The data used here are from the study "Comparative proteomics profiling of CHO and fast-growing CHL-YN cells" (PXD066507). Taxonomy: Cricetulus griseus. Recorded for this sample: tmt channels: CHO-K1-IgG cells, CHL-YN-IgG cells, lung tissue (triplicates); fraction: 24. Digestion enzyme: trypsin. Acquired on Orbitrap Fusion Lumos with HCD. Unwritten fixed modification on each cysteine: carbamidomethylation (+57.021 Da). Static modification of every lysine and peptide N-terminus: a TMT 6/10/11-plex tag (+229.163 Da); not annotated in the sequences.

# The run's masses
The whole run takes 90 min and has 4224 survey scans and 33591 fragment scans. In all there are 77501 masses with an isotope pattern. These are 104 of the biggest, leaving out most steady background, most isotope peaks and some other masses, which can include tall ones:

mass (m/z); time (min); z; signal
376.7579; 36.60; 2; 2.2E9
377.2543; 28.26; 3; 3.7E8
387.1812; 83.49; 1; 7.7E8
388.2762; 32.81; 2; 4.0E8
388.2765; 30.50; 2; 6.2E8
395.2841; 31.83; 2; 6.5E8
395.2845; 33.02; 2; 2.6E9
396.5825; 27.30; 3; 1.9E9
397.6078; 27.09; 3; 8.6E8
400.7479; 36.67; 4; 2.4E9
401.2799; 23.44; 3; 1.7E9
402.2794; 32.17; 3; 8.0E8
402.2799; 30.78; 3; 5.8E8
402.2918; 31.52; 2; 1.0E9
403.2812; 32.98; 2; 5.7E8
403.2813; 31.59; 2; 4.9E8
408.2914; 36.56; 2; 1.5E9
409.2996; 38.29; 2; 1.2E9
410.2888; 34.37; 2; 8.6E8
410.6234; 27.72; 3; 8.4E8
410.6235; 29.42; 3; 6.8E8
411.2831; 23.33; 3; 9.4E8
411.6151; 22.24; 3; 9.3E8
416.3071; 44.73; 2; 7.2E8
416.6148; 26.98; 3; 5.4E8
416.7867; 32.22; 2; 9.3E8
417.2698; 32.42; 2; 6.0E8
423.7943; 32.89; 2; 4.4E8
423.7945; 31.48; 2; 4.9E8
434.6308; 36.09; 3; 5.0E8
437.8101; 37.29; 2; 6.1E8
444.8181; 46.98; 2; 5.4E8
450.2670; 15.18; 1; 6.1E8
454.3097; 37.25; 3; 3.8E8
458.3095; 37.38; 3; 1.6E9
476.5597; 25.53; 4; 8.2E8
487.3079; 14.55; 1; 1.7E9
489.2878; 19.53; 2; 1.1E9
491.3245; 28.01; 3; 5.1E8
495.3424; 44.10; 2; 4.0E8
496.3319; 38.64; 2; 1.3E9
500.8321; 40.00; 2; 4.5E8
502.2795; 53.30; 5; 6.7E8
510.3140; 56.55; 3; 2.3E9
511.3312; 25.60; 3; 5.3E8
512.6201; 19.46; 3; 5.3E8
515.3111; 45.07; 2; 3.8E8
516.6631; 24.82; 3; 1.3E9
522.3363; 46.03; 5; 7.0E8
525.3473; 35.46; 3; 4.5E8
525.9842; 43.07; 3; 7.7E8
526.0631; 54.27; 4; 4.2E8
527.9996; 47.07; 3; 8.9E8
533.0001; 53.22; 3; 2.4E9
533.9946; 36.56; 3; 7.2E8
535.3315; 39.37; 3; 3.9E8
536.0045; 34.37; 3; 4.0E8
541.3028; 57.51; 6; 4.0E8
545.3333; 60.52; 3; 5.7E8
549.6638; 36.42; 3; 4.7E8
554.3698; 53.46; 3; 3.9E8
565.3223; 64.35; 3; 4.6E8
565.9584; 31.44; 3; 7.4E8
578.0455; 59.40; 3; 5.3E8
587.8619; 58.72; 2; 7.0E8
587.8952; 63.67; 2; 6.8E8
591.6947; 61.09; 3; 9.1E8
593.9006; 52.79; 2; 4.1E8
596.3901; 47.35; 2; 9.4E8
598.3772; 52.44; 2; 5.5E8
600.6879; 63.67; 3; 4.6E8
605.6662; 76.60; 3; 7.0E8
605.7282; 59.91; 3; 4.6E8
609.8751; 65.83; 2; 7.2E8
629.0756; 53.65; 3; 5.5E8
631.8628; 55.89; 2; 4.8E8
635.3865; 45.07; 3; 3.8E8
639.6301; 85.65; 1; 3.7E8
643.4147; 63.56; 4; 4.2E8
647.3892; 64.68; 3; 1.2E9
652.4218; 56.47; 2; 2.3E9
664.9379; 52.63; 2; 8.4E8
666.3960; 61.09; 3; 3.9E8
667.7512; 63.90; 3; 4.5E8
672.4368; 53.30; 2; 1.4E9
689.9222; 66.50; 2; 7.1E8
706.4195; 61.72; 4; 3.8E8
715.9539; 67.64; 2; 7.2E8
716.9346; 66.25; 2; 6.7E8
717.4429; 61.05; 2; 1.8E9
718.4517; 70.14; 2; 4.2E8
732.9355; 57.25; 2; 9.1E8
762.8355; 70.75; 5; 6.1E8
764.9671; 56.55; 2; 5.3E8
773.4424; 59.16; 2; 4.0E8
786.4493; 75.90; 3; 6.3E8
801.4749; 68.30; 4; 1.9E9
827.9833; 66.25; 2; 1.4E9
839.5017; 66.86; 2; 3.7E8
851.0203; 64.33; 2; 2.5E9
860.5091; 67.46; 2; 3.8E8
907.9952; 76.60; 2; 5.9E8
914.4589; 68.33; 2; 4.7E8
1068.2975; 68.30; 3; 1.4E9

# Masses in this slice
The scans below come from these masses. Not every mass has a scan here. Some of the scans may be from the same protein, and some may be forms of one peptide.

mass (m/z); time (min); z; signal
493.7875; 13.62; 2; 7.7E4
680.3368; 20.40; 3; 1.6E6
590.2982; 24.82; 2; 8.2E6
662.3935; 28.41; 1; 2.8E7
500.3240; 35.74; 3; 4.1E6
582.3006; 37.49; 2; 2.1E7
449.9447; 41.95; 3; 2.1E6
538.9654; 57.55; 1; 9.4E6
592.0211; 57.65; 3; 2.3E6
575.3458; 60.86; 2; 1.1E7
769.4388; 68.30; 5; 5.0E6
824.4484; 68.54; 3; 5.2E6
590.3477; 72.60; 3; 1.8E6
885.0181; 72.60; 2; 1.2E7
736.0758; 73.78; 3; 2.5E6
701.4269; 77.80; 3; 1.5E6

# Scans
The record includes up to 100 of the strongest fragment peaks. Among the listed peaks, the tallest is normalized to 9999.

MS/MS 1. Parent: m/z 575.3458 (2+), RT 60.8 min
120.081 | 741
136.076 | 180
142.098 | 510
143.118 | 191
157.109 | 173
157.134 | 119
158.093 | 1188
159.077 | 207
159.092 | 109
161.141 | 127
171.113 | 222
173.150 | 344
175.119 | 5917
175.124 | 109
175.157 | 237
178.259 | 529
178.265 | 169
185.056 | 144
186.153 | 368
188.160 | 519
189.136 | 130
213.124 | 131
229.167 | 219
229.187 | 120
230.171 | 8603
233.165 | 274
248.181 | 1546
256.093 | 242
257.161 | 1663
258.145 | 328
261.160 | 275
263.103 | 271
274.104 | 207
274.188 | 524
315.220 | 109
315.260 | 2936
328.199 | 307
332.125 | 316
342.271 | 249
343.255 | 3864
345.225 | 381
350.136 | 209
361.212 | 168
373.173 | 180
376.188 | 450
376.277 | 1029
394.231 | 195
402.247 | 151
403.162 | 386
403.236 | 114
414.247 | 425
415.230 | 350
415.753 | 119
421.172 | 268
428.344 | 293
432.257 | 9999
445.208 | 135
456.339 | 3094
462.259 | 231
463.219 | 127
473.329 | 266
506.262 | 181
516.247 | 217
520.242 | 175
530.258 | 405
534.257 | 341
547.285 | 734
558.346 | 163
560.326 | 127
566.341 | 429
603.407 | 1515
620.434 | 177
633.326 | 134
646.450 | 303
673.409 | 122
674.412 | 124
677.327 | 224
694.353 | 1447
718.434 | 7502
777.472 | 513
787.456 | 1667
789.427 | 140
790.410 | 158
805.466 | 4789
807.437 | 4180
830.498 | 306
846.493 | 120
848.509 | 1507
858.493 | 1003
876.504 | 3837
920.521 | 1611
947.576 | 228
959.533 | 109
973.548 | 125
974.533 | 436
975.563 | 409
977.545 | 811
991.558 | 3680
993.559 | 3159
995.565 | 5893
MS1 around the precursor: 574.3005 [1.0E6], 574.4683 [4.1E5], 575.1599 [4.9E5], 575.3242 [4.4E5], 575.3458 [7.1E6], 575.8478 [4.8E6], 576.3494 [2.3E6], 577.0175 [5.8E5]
Ion assignments: y1 +R at 175.119 | y2 +V at 274.188 | y3 +A at 345.225 | y4 +S at 432.257 | y5 +D at 547.285 | y6 +F at 694.353 | y7 +L at 807.437 | b1 +I at 343.255 | b2 +L at 456.339 | b3 +F at 603.407 | b4 +D at 718.434 | b5 +S at 805.466 | b6 +A at 876.504 | b7 +V at 975.563 | y1-H2O at 157.109 | y1-NH3 at 158.093 | y2-NH3 at 257.161 | y3-NH3 at 328.199 | y4-H2O at 414.247 | y4-NH3 at 415.230 | y5-NH3 at 530.258 | y6-NH3 at 677.327 | y7-H2O at 789.427 | y7-NH3 at 790.410 | b5-H2O at 787.456 | b6-H2O at 858.493 | a1 at 315.260 | a2 at 428.344 | a5 at 777.472 | a6 at 848.509 | a7 at 947.576 | prec-H2O++ at 566.341 | internal AV-CO at 143.118 | internal SA at 159.077 | internal AV at 171.113 | internal LF-CO at 233.165 | internal DSA-H2O at 256.093 | internal SAV at 258.145 | internal LF at 261.160 | internal FD at 263.103 | internal DSA at 274.104 | internal FDS-H2O at 332.125 | internal FDS at 350.136 | internal DSAV at 373.173 | internal LFD at 376.188 | internal FDSA at 421.172 | internal LFDS at 463.219 | imm F at 120.081 | cleaved tag at 230.171
ID: ILFDSAVR
Match probability: 0.99

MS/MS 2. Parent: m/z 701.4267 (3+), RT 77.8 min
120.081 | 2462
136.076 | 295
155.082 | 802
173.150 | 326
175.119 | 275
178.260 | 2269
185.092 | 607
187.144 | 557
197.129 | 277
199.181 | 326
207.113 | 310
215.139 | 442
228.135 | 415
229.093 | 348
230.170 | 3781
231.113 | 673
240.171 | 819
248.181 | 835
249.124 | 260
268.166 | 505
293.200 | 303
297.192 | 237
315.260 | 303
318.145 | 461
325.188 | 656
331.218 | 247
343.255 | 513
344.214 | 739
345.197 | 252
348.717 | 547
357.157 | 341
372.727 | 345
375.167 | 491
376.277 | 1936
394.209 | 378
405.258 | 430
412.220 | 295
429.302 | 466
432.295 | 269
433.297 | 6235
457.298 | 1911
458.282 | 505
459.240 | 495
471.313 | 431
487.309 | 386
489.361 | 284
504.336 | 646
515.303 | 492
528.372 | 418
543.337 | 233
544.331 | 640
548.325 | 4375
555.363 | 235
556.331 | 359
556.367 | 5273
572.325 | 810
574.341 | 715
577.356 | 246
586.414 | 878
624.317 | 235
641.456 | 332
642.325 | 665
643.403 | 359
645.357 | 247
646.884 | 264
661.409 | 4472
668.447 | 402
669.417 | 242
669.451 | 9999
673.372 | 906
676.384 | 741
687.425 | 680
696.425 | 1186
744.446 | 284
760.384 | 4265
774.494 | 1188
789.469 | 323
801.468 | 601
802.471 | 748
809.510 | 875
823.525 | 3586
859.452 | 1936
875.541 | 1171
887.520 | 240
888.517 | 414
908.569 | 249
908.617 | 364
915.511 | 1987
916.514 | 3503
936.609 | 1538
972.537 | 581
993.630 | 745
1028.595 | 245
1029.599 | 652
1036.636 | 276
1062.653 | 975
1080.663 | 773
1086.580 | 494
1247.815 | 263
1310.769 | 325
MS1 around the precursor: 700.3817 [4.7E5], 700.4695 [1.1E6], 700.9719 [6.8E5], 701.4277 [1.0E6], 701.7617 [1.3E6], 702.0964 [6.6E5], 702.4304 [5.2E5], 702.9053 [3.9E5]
Ion assignments: y1 +K at 376.277 | y2 +G at 433.297 | y3 +D at 548.325 | y4 +I at 661.409 | y5 +I at 774.494 | y6 +T at 875.541 | b1 +N at 344.214 | b2 +L at 457.298 | b3 +V at 556.367 | b4 +L at 669.451 | b6 +PG at 823.525 | b7 +I at 936.609 | b8 +G at 993.630 | b9 +S at 1080.663 | y4-H2O at 643.403 | b9-H2O at 1062.653 | b11-H2O at 1310.769 | a2 at 429.302 | a3 at 528.372 | a4 at 641.456 | a7 at 908.617 | internal PG at 155.082 | internal TI-CO at 187.144 | internal TI-H2O at 197.129 | internal TI at 215.139 | internal GIG at 228.135 | internal FT-H2O at 231.113 | internal FT at 249.124 | internal LPG at 268.166 | internal PGIG at 325.188 | internal PGIGS at 412.220 | imm F at 120.081 | cleaved tag at 230.170
ID: NLVLPGIGSFTIIDGK
Match probability: 0.99
Probable co-eluting peptide: LAGPQLVQMFIGDGAK, 3+, precursor 701.74. Ions: b3 at 471.313 | y3 at 504.336 | y5 at 676.384 | b5 at 696.425 | y6 at 789.469 | b6 at 809.510 | b8 at 1036.636

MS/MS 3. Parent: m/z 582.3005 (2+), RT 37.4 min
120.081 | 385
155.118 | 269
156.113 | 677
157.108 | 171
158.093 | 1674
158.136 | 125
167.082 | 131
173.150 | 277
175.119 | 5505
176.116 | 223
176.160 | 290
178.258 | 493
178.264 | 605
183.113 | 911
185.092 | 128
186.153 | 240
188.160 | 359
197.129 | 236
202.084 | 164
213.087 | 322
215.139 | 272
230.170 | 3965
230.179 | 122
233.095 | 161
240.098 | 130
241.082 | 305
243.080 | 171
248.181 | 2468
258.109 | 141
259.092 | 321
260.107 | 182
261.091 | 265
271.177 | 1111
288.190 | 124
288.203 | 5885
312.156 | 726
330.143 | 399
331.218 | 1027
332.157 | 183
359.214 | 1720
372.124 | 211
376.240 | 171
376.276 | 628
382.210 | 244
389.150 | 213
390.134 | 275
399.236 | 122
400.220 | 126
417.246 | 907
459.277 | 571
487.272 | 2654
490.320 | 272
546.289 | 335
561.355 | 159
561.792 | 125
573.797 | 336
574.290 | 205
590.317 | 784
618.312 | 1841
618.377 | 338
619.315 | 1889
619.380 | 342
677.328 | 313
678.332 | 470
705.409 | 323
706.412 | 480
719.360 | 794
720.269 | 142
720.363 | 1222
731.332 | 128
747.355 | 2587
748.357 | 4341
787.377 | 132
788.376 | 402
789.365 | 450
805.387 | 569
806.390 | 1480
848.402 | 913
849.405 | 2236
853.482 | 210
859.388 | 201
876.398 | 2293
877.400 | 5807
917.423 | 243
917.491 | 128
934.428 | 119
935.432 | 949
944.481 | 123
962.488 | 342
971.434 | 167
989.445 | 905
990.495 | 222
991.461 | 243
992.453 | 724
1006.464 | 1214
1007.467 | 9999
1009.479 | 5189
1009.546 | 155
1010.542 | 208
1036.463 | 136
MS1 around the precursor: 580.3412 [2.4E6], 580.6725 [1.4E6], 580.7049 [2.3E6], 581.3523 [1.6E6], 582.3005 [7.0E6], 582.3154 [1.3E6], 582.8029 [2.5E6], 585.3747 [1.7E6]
Ion assignments: y1 +R at 175.119 | y2 +L at 288.203 | y3 +E at 417.246 | y4 +E at 546.289 | y5 +M at 677.328 | y6 +Q at 805.387 | b1 +E at 359.214 | b2 +Q at 487.272 | b3 +M at 618.312 | b4 +E at 747.355 | b5 +E at 876.398 | y1-H2O at 157.108 | y1-NH3 at 158.093 | y2-NH3 at 271.177 | y3-H2O at 399.236 | y3-NH3 at 400.220 | y6-H2O at 787.377 | a1 at 331.218 | a2 at 459.277 | a3 at 590.317 | a4 at 719.360 | a5 at 848.402 | internal MEE-H2O at 372.124 | internal QME at 389.150 | internal MEE at 390.134 | cleaved tag at 230.170
ID: EQMEELR
Match probability: 0.99

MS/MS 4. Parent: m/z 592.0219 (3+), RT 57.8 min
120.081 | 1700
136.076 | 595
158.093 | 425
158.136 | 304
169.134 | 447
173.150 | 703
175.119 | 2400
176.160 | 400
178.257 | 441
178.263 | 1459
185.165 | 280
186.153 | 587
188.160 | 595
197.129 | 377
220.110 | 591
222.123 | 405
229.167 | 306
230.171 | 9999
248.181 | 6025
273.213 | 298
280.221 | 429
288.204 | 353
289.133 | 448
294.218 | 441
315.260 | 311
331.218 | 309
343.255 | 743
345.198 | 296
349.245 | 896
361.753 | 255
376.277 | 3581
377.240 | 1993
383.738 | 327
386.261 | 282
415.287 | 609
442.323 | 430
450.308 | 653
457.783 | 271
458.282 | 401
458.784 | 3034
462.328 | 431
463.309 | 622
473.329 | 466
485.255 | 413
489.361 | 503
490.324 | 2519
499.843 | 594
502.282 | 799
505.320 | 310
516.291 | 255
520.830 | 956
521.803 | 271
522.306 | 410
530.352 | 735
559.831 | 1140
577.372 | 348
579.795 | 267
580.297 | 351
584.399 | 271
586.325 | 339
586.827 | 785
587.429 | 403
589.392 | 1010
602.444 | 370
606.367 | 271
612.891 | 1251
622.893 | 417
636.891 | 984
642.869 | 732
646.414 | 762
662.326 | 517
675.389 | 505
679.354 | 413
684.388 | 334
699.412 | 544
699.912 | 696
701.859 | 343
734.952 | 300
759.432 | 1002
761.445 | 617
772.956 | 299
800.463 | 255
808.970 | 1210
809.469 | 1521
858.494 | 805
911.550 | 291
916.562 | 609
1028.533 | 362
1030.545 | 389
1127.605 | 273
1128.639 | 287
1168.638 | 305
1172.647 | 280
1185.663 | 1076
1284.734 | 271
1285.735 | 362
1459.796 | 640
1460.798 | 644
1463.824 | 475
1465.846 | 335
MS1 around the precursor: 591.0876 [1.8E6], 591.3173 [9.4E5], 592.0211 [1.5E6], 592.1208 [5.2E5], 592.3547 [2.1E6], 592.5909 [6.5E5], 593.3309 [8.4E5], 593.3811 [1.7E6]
Ion assignments: y1 +R at 175.119 | y4 +PVM at 502.282 | y6 +GK at 916.562 | y6++ at 458.784 | y8 +PD at 1128.639 | y9 +G at 1185.663 | y10 +V at 1284.734 | y10++ at 642.869 | y11++ +L at 699.412 | b1 +F at 377.240 | b2 +L at 490.324 | b3 +V at 589.392 | b4 +G at 646.414 | b6 +PD at 858.494 | b8++ +GK at 636.891 | b10++ +PV at 734.952 | y1-NH3 at 158.093 | y2-NH3 at 289.133 | y4-NH3 at 485.255 | y9-NH3 at 1168.638 | a1 at 349.245 | a2 at 462.328 | imm F at 120.081 | cleaved tag at 230.171 | y11++ isotope at 699.912 | y10 isotope at 1285.735
ID: FLVGPDGKPVMR
Match probability: 0.99

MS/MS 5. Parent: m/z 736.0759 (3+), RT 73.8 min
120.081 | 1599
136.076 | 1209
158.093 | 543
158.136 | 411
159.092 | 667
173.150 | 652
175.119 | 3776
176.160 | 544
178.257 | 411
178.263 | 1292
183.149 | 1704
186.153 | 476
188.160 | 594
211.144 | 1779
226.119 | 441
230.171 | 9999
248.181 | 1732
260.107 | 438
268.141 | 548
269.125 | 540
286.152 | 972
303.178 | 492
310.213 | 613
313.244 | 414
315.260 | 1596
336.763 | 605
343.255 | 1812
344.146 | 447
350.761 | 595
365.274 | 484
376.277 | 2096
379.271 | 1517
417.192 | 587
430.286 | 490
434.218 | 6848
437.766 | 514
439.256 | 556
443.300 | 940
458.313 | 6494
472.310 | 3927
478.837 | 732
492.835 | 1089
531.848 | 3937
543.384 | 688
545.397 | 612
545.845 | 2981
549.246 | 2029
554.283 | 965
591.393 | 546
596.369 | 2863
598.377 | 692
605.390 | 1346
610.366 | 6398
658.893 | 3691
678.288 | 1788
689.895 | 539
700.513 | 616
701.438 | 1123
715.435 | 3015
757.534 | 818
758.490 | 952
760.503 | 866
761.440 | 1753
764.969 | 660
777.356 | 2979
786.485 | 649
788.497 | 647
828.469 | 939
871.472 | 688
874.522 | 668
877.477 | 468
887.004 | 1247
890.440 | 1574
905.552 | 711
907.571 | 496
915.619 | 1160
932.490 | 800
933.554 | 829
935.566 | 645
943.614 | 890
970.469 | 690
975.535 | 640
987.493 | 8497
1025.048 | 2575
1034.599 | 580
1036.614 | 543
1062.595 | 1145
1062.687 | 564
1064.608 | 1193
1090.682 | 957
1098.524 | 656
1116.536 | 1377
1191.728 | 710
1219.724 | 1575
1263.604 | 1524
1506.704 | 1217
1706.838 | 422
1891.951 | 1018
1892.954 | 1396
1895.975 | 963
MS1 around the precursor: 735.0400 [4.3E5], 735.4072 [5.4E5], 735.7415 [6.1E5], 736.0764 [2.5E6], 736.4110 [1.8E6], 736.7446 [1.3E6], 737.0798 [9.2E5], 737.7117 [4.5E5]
Ion assignments: y1 +R at 175.119 | y2 +Q at 303.178 | y3 +M at 434.218 | y4 +D at 549.246 | y5 +E at 678.288 | y6 +V at 777.356 | y7 +L at 890.440 | y8 +P at 987.493 | y9 +E at 1116.536 | y10 +F at 1263.604 | y12 +GW at 1506.704 | y13++ +K at 932.490 | b1 +L at 343.255 | b2 +K at 700.513 | b2++ at 350.761 | b3 +G at 757.534 | b3++ at 379.271 | b4 +W at 943.614 | b4++ at 472.310 | b5 +F at 1090.682 | b5++ at 545.845 | b6 +E at 1219.724 | b6++ at 610.366 | b7++ +P at 658.893 | b8++ +L at 715.435 | b9++ +V at 764.969 | b11++ +ED at 887.004 | y1-NH3 at 158.093 | y2-NH3 at 286.152 | y3-NH3 at 417.192 | y8-NH3 at 970.469 | y9-H2O at 1098.524 | a1 at 315.260 | a4 at 915.619 | a5 at 1062.687 | a6 at 1191.728 | internal PL-CO at 183.149 | internal PL at 211.144 | internal MQ at 260.107 | internal PLV at 310.213 | internal VED at 344.146 | internal EPLV at 439.256 | internal PLVED at 554.283 | imm F at 120.081 | imm W at 159.092 | cleaved tag at 230.171
ID: LKGWFEPLVEDMQR
Match probability: 0.99

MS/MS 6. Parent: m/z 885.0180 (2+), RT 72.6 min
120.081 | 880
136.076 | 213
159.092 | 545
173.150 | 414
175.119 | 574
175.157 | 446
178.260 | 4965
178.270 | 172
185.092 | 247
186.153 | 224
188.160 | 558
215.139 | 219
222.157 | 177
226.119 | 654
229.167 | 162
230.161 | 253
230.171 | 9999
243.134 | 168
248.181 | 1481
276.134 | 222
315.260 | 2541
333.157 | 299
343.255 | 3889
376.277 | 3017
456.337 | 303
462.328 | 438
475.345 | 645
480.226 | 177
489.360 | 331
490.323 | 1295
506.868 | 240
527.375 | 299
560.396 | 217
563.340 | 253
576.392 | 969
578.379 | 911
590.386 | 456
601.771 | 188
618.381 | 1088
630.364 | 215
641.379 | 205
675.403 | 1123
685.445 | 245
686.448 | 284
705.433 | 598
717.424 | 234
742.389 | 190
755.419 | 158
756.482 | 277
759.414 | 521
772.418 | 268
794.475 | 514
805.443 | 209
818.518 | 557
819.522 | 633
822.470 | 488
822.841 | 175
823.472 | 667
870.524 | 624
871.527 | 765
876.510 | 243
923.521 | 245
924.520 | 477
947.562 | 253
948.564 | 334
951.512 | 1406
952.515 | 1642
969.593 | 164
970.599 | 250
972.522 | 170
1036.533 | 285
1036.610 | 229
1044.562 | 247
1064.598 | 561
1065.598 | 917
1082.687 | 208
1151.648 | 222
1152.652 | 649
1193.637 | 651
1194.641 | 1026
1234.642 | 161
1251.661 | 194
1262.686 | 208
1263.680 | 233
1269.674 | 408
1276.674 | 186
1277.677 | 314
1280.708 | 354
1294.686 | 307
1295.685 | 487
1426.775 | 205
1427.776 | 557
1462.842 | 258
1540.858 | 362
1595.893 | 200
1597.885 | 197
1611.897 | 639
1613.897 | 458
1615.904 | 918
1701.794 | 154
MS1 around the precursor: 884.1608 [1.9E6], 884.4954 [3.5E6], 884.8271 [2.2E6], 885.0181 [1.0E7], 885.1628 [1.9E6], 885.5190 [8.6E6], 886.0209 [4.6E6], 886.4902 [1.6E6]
Ion assignments: y1 +K at 376.277 | y2 +V at 475.345 | y3 +T at 576.392 | y4 +E at 705.433 | y5 +L at 818.518 | y6 +E at 947.562 | y8 +GF at 1151.648 | y10 +FQ at 1426.775 | b1 +L at 343.255 | b2 +F at 490.323 | b3 +Q at 618.381 | b4 +G at 675.403 | b5 +F at 822.470 | b6 +E at 951.512 | b7 +L at 1064.598 | b8 +E at 1193.637 | b9 +T at 1294.686 | y9-NH3 at 1262.686 | b5-NH3 at 805.443 | b9-H2O at 1276.674 | a1 at 315.260 | a2 at 462.328 | a3 at 590.386 | a5 at 794.475 | a6 at 923.521 | a7 at 1036.610 | prec-NH3++ at 876.510 | internal FQG at 333.157 | internal FQGF at 480.226 | imm F at 120.081 | cleaved tag at 230.171 | b6 isotope at 952.515 | y9-NH3 isotope at 1263.680 | b9 isotope at 1295.685
ID: LFQGFELETVK
Match probability: 0.99

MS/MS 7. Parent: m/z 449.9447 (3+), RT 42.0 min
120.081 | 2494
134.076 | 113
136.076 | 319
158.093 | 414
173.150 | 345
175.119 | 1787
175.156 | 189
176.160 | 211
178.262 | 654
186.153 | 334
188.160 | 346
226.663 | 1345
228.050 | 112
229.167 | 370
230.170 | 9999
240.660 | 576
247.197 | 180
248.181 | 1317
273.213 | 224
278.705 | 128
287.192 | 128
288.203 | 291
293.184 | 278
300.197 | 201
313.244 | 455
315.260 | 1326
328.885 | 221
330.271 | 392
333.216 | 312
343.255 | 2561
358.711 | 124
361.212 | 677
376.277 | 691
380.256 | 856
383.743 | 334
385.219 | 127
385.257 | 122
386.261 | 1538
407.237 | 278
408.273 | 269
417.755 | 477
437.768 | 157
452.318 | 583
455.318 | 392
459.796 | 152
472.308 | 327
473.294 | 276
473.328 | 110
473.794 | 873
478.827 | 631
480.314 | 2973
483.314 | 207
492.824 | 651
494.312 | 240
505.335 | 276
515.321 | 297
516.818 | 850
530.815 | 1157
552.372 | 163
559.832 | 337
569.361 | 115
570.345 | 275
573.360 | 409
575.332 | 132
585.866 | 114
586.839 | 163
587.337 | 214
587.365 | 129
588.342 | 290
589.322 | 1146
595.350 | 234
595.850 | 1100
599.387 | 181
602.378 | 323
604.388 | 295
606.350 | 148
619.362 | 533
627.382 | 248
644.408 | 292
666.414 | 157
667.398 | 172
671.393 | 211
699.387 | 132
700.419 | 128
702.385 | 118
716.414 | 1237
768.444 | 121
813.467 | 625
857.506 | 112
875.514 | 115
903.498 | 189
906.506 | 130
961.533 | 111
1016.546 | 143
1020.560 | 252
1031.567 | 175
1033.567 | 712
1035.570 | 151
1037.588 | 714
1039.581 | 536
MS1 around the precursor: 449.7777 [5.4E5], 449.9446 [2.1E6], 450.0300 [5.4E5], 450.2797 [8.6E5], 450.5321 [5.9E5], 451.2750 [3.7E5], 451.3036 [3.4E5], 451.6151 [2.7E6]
Ion assignments: y1 +R at 175.119 | y2 +L at 288.203 | y4++ +KN at 380.256 | y5++ +D at 437.768 | y6++ +I at 494.312 | b1 +M at 361.212 | b3 +ID at 589.322 | b4++ +K at 473.794 | b5++ +N at 530.815 | y1-NH3 at 158.093 | y3-NH3 at 385.219 | y5-NH3 at 857.506 | a1 at 333.216 | cleaved tag at 230.170
ID: MIDKNLR
Match probability: 0.90

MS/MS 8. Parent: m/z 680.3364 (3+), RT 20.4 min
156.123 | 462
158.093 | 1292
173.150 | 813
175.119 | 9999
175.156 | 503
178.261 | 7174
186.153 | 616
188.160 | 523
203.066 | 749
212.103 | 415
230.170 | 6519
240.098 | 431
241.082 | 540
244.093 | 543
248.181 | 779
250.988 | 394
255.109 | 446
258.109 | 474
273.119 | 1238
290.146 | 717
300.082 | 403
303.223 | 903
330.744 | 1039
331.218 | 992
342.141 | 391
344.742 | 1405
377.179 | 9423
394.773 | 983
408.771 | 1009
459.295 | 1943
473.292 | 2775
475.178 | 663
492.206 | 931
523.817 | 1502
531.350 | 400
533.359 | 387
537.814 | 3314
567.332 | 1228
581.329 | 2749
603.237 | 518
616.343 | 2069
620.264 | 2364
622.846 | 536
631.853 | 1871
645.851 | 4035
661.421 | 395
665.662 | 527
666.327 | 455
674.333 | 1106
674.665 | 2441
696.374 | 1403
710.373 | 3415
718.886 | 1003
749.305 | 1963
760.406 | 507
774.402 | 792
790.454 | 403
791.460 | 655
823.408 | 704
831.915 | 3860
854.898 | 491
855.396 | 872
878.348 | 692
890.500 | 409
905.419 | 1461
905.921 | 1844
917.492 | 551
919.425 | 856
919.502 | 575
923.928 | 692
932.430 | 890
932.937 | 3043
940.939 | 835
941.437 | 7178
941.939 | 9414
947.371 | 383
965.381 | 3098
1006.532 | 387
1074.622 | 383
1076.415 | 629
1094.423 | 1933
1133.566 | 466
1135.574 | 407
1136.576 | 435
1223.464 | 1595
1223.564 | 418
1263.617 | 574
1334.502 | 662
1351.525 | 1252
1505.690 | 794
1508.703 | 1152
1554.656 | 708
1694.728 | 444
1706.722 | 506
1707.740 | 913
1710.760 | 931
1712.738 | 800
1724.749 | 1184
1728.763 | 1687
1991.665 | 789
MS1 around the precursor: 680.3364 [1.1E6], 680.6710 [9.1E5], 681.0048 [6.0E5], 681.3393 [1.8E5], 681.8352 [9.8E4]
Ion assignments: y1 +R at 175.119 | y2 +D at 290.146 | y3 +S at 377.179 | y4 +D at 492.206 | y5 +Q at 620.264 | y6 +E at 749.305 | y7 +E at 878.348 | y8 +S at 965.381 | y9 +E at 1094.423 | y10 +E at 1223.464 | y11 +Q at 1351.525 | y12++ +K at 854.898 | b1 +T at 331.218 | b2++ +K at 344.742 | b3++ +Q at 408.771 | b4++ +E at 473.292 | b5 +E at 1074.622 | b5++ at 537.814 | b6++ +S at 581.329 | b7++ +E at 645.851 | b8++ +E at 710.373 | b9++ +Q at 774.402 | b10++ +D at 831.915 | b12++ +SD at 932.937 | y1-NH3 at 158.093 | y2-NH3 at 273.119 | y4-NH3 at 475.178 | y5-NH3 at 603.237 | y8-H2O at 947.371 | y9-H2O at 1076.415 | y11-NH3 at 1334.502 | b10-NH3++ at 823.408 | a1 at 303.223 | prec-H2O+++ at 674.333 | prec-NH3+++ at 674.665 | internal DS at 203.066 | internal QE-H2O at 240.098 | internal QD at 244.093 | internal QE at 258.109 | cleaved tag at 230.170 | y12++ isotope at 855.396
ID: TKQEESEEQDSDR
Match probability: 0.99

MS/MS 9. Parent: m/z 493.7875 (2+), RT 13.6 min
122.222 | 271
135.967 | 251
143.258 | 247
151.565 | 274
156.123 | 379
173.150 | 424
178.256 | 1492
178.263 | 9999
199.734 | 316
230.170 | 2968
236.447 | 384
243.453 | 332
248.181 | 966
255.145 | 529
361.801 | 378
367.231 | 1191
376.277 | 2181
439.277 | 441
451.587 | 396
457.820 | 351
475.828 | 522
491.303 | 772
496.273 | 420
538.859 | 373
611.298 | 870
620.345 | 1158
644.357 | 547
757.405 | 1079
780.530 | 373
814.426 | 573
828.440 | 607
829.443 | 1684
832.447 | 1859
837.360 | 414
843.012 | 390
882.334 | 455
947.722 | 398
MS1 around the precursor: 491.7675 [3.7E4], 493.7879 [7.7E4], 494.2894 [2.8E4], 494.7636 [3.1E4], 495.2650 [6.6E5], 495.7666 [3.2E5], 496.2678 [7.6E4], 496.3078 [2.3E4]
Ion assignments: no assignments
ID: none found

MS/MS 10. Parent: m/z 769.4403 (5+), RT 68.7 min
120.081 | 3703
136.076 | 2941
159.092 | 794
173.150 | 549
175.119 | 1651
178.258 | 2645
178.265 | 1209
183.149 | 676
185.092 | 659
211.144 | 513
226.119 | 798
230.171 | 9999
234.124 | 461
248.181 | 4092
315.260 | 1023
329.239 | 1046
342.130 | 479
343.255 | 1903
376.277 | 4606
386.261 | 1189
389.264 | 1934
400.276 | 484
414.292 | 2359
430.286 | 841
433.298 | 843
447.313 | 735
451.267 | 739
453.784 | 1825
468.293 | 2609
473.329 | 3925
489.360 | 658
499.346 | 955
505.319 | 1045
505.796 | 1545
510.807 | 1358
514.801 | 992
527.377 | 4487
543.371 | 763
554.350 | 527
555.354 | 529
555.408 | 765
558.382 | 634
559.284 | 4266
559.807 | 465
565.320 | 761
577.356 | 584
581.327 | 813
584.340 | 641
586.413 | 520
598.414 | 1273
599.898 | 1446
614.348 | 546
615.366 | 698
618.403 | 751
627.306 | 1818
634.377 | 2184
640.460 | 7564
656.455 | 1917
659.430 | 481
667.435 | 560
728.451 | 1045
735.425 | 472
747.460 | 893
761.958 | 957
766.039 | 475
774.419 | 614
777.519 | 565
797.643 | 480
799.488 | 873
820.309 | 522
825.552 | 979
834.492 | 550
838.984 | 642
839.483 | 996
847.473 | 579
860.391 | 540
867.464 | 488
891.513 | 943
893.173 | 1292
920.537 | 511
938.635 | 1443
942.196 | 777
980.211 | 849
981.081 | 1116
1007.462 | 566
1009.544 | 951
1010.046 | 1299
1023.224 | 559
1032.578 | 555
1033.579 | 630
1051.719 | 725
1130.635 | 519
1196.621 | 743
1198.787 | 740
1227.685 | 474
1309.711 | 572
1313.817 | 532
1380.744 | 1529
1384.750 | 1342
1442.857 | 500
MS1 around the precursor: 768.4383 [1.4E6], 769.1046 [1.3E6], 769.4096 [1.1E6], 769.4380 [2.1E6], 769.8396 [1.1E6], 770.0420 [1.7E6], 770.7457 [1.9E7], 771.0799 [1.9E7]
Ion assignments: y1 +R at 175.119 | y4 +PPV at 468.293 | y5 +K at 825.552 | y6 +I at 938.635 | y7 +I at 1051.719 | y8 +F at 1198.787 | y8++ at 599.898 | y9 +D at 1313.817 | y10 +E at 1442.857 | y12++ +AY at 838.984 | y15++ +PED at 1009.544 | b1 +I at 343.255 | b2 +A at 414.292 | b3 +I at 527.377 | b4 +L at 640.460 | b5 +H at 777.519 | b5++ at 389.264 | b6++ +E at 453.784 | b7++ +N at 510.807 | b8++ +F at 584.340 | y4-NH3 at 451.267 | a1 at 315.260 | prec-NH3^5 at 766.039 | internal PED at 342.130 | internal TVK at 558.382 | internal TTVK at 659.430 | imm F at 120.081 | imm Y at 136.076 | cleaved tag at 230.171 | y12++ isotope at 839.483 | y15++ isotope at 1010.046
ID: IAILHENFTTVKPEDAYEDFIIKPPVR
Match probability: 0.99

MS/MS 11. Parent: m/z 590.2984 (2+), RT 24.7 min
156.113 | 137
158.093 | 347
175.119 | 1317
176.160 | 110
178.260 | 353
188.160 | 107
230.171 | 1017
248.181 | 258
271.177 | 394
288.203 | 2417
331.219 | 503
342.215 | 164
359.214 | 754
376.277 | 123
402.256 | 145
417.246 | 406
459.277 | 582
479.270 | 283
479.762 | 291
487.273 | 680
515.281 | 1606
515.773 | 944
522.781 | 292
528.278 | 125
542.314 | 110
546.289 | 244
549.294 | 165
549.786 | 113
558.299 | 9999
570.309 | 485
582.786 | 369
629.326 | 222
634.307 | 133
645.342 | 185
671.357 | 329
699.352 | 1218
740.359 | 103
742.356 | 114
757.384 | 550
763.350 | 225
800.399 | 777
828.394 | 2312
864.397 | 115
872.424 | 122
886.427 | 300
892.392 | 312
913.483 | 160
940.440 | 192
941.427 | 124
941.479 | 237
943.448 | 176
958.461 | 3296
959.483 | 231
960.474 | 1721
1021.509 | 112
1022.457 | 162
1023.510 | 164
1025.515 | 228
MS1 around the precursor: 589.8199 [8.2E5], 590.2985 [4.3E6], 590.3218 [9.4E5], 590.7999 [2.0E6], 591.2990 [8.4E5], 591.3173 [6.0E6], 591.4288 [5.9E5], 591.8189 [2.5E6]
Against scan 3, this peptide measures about 16.00 Da heavier. Recurring here: scan 3's b1, b2, y1, y2, y3 and y4. Moved by the same mass: scan 3's b3 to 634.307, b4 to 763.350, b5 to 892.392.
Ion assignments: y1 +R at 175.119 | y2 +L at 288.203 | y3 +E at 417.246 | y4 +E at 546.289 | b1 +E at 359.214 | b2 +Q at 487.273 | b3 +M(ox) at 634.307 | b4 +E at 763.350 | b5 +E at 892.392 | y1-NH3 at 158.093 | y2-NH3 at 271.177 | y4-H2O at 528.278 | y5-CH4SO at 629.326 | y6-CH4SO at 757.384 | b3-CH4SO at 570.309 | b4-CH4SO at 699.352 | b5-CH4SO at 828.394 | b6-CH4SO at 941.479 | a1 at 331.219 | a2 at 459.277 | a5 at 864.397 | prec-CH4SO++ at 558.299 | cleaved tag at 230.171
ID: EQM(ox)EELR
Match probability: 0.99

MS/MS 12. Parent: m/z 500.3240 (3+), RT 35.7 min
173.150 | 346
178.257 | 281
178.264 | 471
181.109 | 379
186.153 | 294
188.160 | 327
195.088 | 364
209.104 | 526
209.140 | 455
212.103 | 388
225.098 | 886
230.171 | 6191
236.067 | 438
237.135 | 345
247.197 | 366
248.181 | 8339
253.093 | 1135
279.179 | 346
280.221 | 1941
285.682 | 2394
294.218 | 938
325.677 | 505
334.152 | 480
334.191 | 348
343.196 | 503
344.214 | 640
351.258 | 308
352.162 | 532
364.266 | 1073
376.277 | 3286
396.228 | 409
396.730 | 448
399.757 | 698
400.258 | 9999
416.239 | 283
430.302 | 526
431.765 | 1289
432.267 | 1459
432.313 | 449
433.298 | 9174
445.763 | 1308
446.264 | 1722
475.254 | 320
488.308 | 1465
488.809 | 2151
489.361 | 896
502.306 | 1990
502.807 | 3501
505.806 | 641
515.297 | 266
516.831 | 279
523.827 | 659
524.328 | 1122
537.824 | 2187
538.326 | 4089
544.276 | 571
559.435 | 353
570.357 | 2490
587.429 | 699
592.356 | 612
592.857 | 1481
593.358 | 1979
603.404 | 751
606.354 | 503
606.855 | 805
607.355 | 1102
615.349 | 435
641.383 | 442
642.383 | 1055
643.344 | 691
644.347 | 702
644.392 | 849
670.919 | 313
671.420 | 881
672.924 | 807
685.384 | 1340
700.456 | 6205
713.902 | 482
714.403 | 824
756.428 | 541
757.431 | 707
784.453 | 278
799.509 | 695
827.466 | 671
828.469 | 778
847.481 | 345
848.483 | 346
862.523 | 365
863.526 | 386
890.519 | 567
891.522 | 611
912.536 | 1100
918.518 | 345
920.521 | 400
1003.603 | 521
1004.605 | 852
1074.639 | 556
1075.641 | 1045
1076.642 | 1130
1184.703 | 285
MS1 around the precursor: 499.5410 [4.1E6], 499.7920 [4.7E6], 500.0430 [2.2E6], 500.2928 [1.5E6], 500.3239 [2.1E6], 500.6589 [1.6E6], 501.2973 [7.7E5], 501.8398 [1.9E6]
Ion assignments: y1 +K at 376.277 | y2 +I at 489.361 | y3 +N at 603.404 | y4 +P at 700.456 | y6 +PD at 912.536 | b1 +K at 587.429 | b1++ at 294.218 | b3 +PD at 799.509 | b3++ at 400.258 | b5++ +PN at 505.806 | a1 at 559.435 | cleaved tag at 230.171
ID: KPDPNIK
Match probability: 0.65
Next best: KPDPNLK - 0.30
The I/L forms fit the peaks equally well.

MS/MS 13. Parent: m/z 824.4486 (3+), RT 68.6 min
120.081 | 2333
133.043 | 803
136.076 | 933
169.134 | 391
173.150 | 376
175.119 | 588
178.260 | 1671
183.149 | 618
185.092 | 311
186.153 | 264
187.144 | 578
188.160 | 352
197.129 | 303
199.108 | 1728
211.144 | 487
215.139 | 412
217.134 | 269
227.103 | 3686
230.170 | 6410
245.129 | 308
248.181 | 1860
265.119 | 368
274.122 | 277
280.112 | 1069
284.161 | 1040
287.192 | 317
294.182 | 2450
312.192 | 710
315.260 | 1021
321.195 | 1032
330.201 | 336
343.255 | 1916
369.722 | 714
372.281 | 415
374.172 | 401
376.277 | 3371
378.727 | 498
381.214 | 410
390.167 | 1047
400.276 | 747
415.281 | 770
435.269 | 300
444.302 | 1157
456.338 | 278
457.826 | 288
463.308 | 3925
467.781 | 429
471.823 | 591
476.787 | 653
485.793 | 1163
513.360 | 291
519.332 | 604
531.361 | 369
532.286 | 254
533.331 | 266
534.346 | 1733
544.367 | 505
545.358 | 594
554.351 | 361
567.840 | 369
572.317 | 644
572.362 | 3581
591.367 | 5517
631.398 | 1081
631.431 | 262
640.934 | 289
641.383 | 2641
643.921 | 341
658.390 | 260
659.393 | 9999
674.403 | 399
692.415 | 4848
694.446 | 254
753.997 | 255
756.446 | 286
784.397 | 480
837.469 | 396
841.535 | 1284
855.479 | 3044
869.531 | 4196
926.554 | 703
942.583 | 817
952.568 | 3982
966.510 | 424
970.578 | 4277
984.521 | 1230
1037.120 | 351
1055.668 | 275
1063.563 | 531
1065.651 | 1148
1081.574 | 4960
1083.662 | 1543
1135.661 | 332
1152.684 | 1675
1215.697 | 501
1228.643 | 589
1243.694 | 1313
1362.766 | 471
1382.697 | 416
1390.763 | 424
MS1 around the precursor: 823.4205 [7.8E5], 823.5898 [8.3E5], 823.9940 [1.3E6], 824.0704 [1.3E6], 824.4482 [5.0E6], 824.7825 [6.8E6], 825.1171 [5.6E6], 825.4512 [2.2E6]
Ion assignments: y1 +K at 376.277 | y2 +S at 463.308 | y3 +A at 534.346 | y4 +G at 591.367 | y5 +T at 692.415 | y6 +Y at 855.479 | y7 +E at 984.521 | y8 +P at 1081.574 | y9 +F at 1228.643 | b1 +I at 343.255 | b2 +T at 444.302 | b3 +Q at 572.362 | b4 +S at 659.393 | b5 +P at 756.446 | b6 +L at 869.531 | b7 +T at 970.578 | b8 +I at 1083.662 | b9 +C at 1243.694 | b10 +F at 1390.763 | y5-H2O at 674.403 | y6-H2O at 837.469 | y7-H2O at 966.510 | y8-H2O at 1063.563 | y8-H2O++ at 532.286 | b3-H2O at 554.351 | b4-H2O at 641.383 | b7-H2O at 952.568 | b8-H2O at 1065.651 | a1 at 315.260 | a3 at 544.367 | a4 at 631.398 | a6 at 841.535 | a7 at 942.583 | a8 at 1055.668 | a9 at 1215.697 | a10 at 1362.766 | internal PL-CO at 183.149 | internal SP at 185.092 | internal LT-CO at 187.144 | internal LT-H2O at 197.129 | internal PE-CO at 199.108 | internal PL at 211.144 | internal LT at 215.139 | internal FP-CO at 217.134 | internal PE at 227.103 | internal FP at 245.129 | internal YT at 265.119 | internal IC at 274.122 | internal PLT-H2O at 294.182 | internal PLT at 312.192 | internal FPE at 374.172 | internal PEY at 390.167 | imm F at 120.081 | imm C(cam) at 133.043 | imm Y at 136.076 | cleaved tag at 230.170
ID: ITQSPLTICFPEYTGASK
Match probability: 0.99

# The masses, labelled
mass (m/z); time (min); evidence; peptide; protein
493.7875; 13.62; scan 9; unknown; -
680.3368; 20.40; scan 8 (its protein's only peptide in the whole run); TKQEESEEQDSDR; Ptpn21 (rests on one peptide)
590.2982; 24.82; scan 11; EQM(ox)EELR; Apolipoprotein E (A0A061HVZ9)
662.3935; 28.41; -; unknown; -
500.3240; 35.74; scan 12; KPDPNIK (I or L uncertain); Dync1li2
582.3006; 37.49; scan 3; EQMEELR; Apolipoprotein E (A0A061HVZ9)
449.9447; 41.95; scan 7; MIDKNLR; Guanine nucleotide-binding protein G(i) subunit alpha-2 (A0A8C2QH83)
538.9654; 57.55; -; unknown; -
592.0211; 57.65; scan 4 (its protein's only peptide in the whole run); FLVGPDGKPVMR; Gpx3 (rests on one peptide)
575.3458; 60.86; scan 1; ILFDSAVR; ASNS
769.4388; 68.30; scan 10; IAILHENFTTVKPEDAYEDFIIKPPVR; Dync1li2
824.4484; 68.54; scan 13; ITQSPLTICFPEYTGASK; Guanine nucleotide-binding protein G(i) subunit alpha-2 (A0A8C2QH83)
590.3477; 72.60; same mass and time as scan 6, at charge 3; LFQGFELETVK; ASNS
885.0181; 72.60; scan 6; LFQGFELETVK; ASNS
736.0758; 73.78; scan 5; LKGWFEPLVEDMQR; Apolipoprotein E (A0A061HVZ9)
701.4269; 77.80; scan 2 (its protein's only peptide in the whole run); NLVLPGIGSFTIIDGK; Nae1 (rests on one peptide)

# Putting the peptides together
- Scans 1 and 6: 2 peptides of Asparagine synthetase [glutamine-hydrolyzing] (ASNS, P19891). These scans cover residues 222-232 and 237-244 of its 561 residues.
- Scans 3, 5 and 11: 2 peptides of Apolipoprotein E (LOC113837959, A0A061HVZ9). These scans cover residues 246-252 and 273-286 of its 313 residues.
- Scans 7 and 13: 2 peptides of Guanine nucleotide-binding protein G(i) subunit alpha-2 (A0A8C2QH83). These scans cover residues 18-24 and 279-296 of its 355 residues.
- Scans 10 and 12: 2 peptides of Dynein light intermediate chain (Dync1li2, A0A061IEK7). These scans cover residues 320-346 and 414-420 of its 492 residues.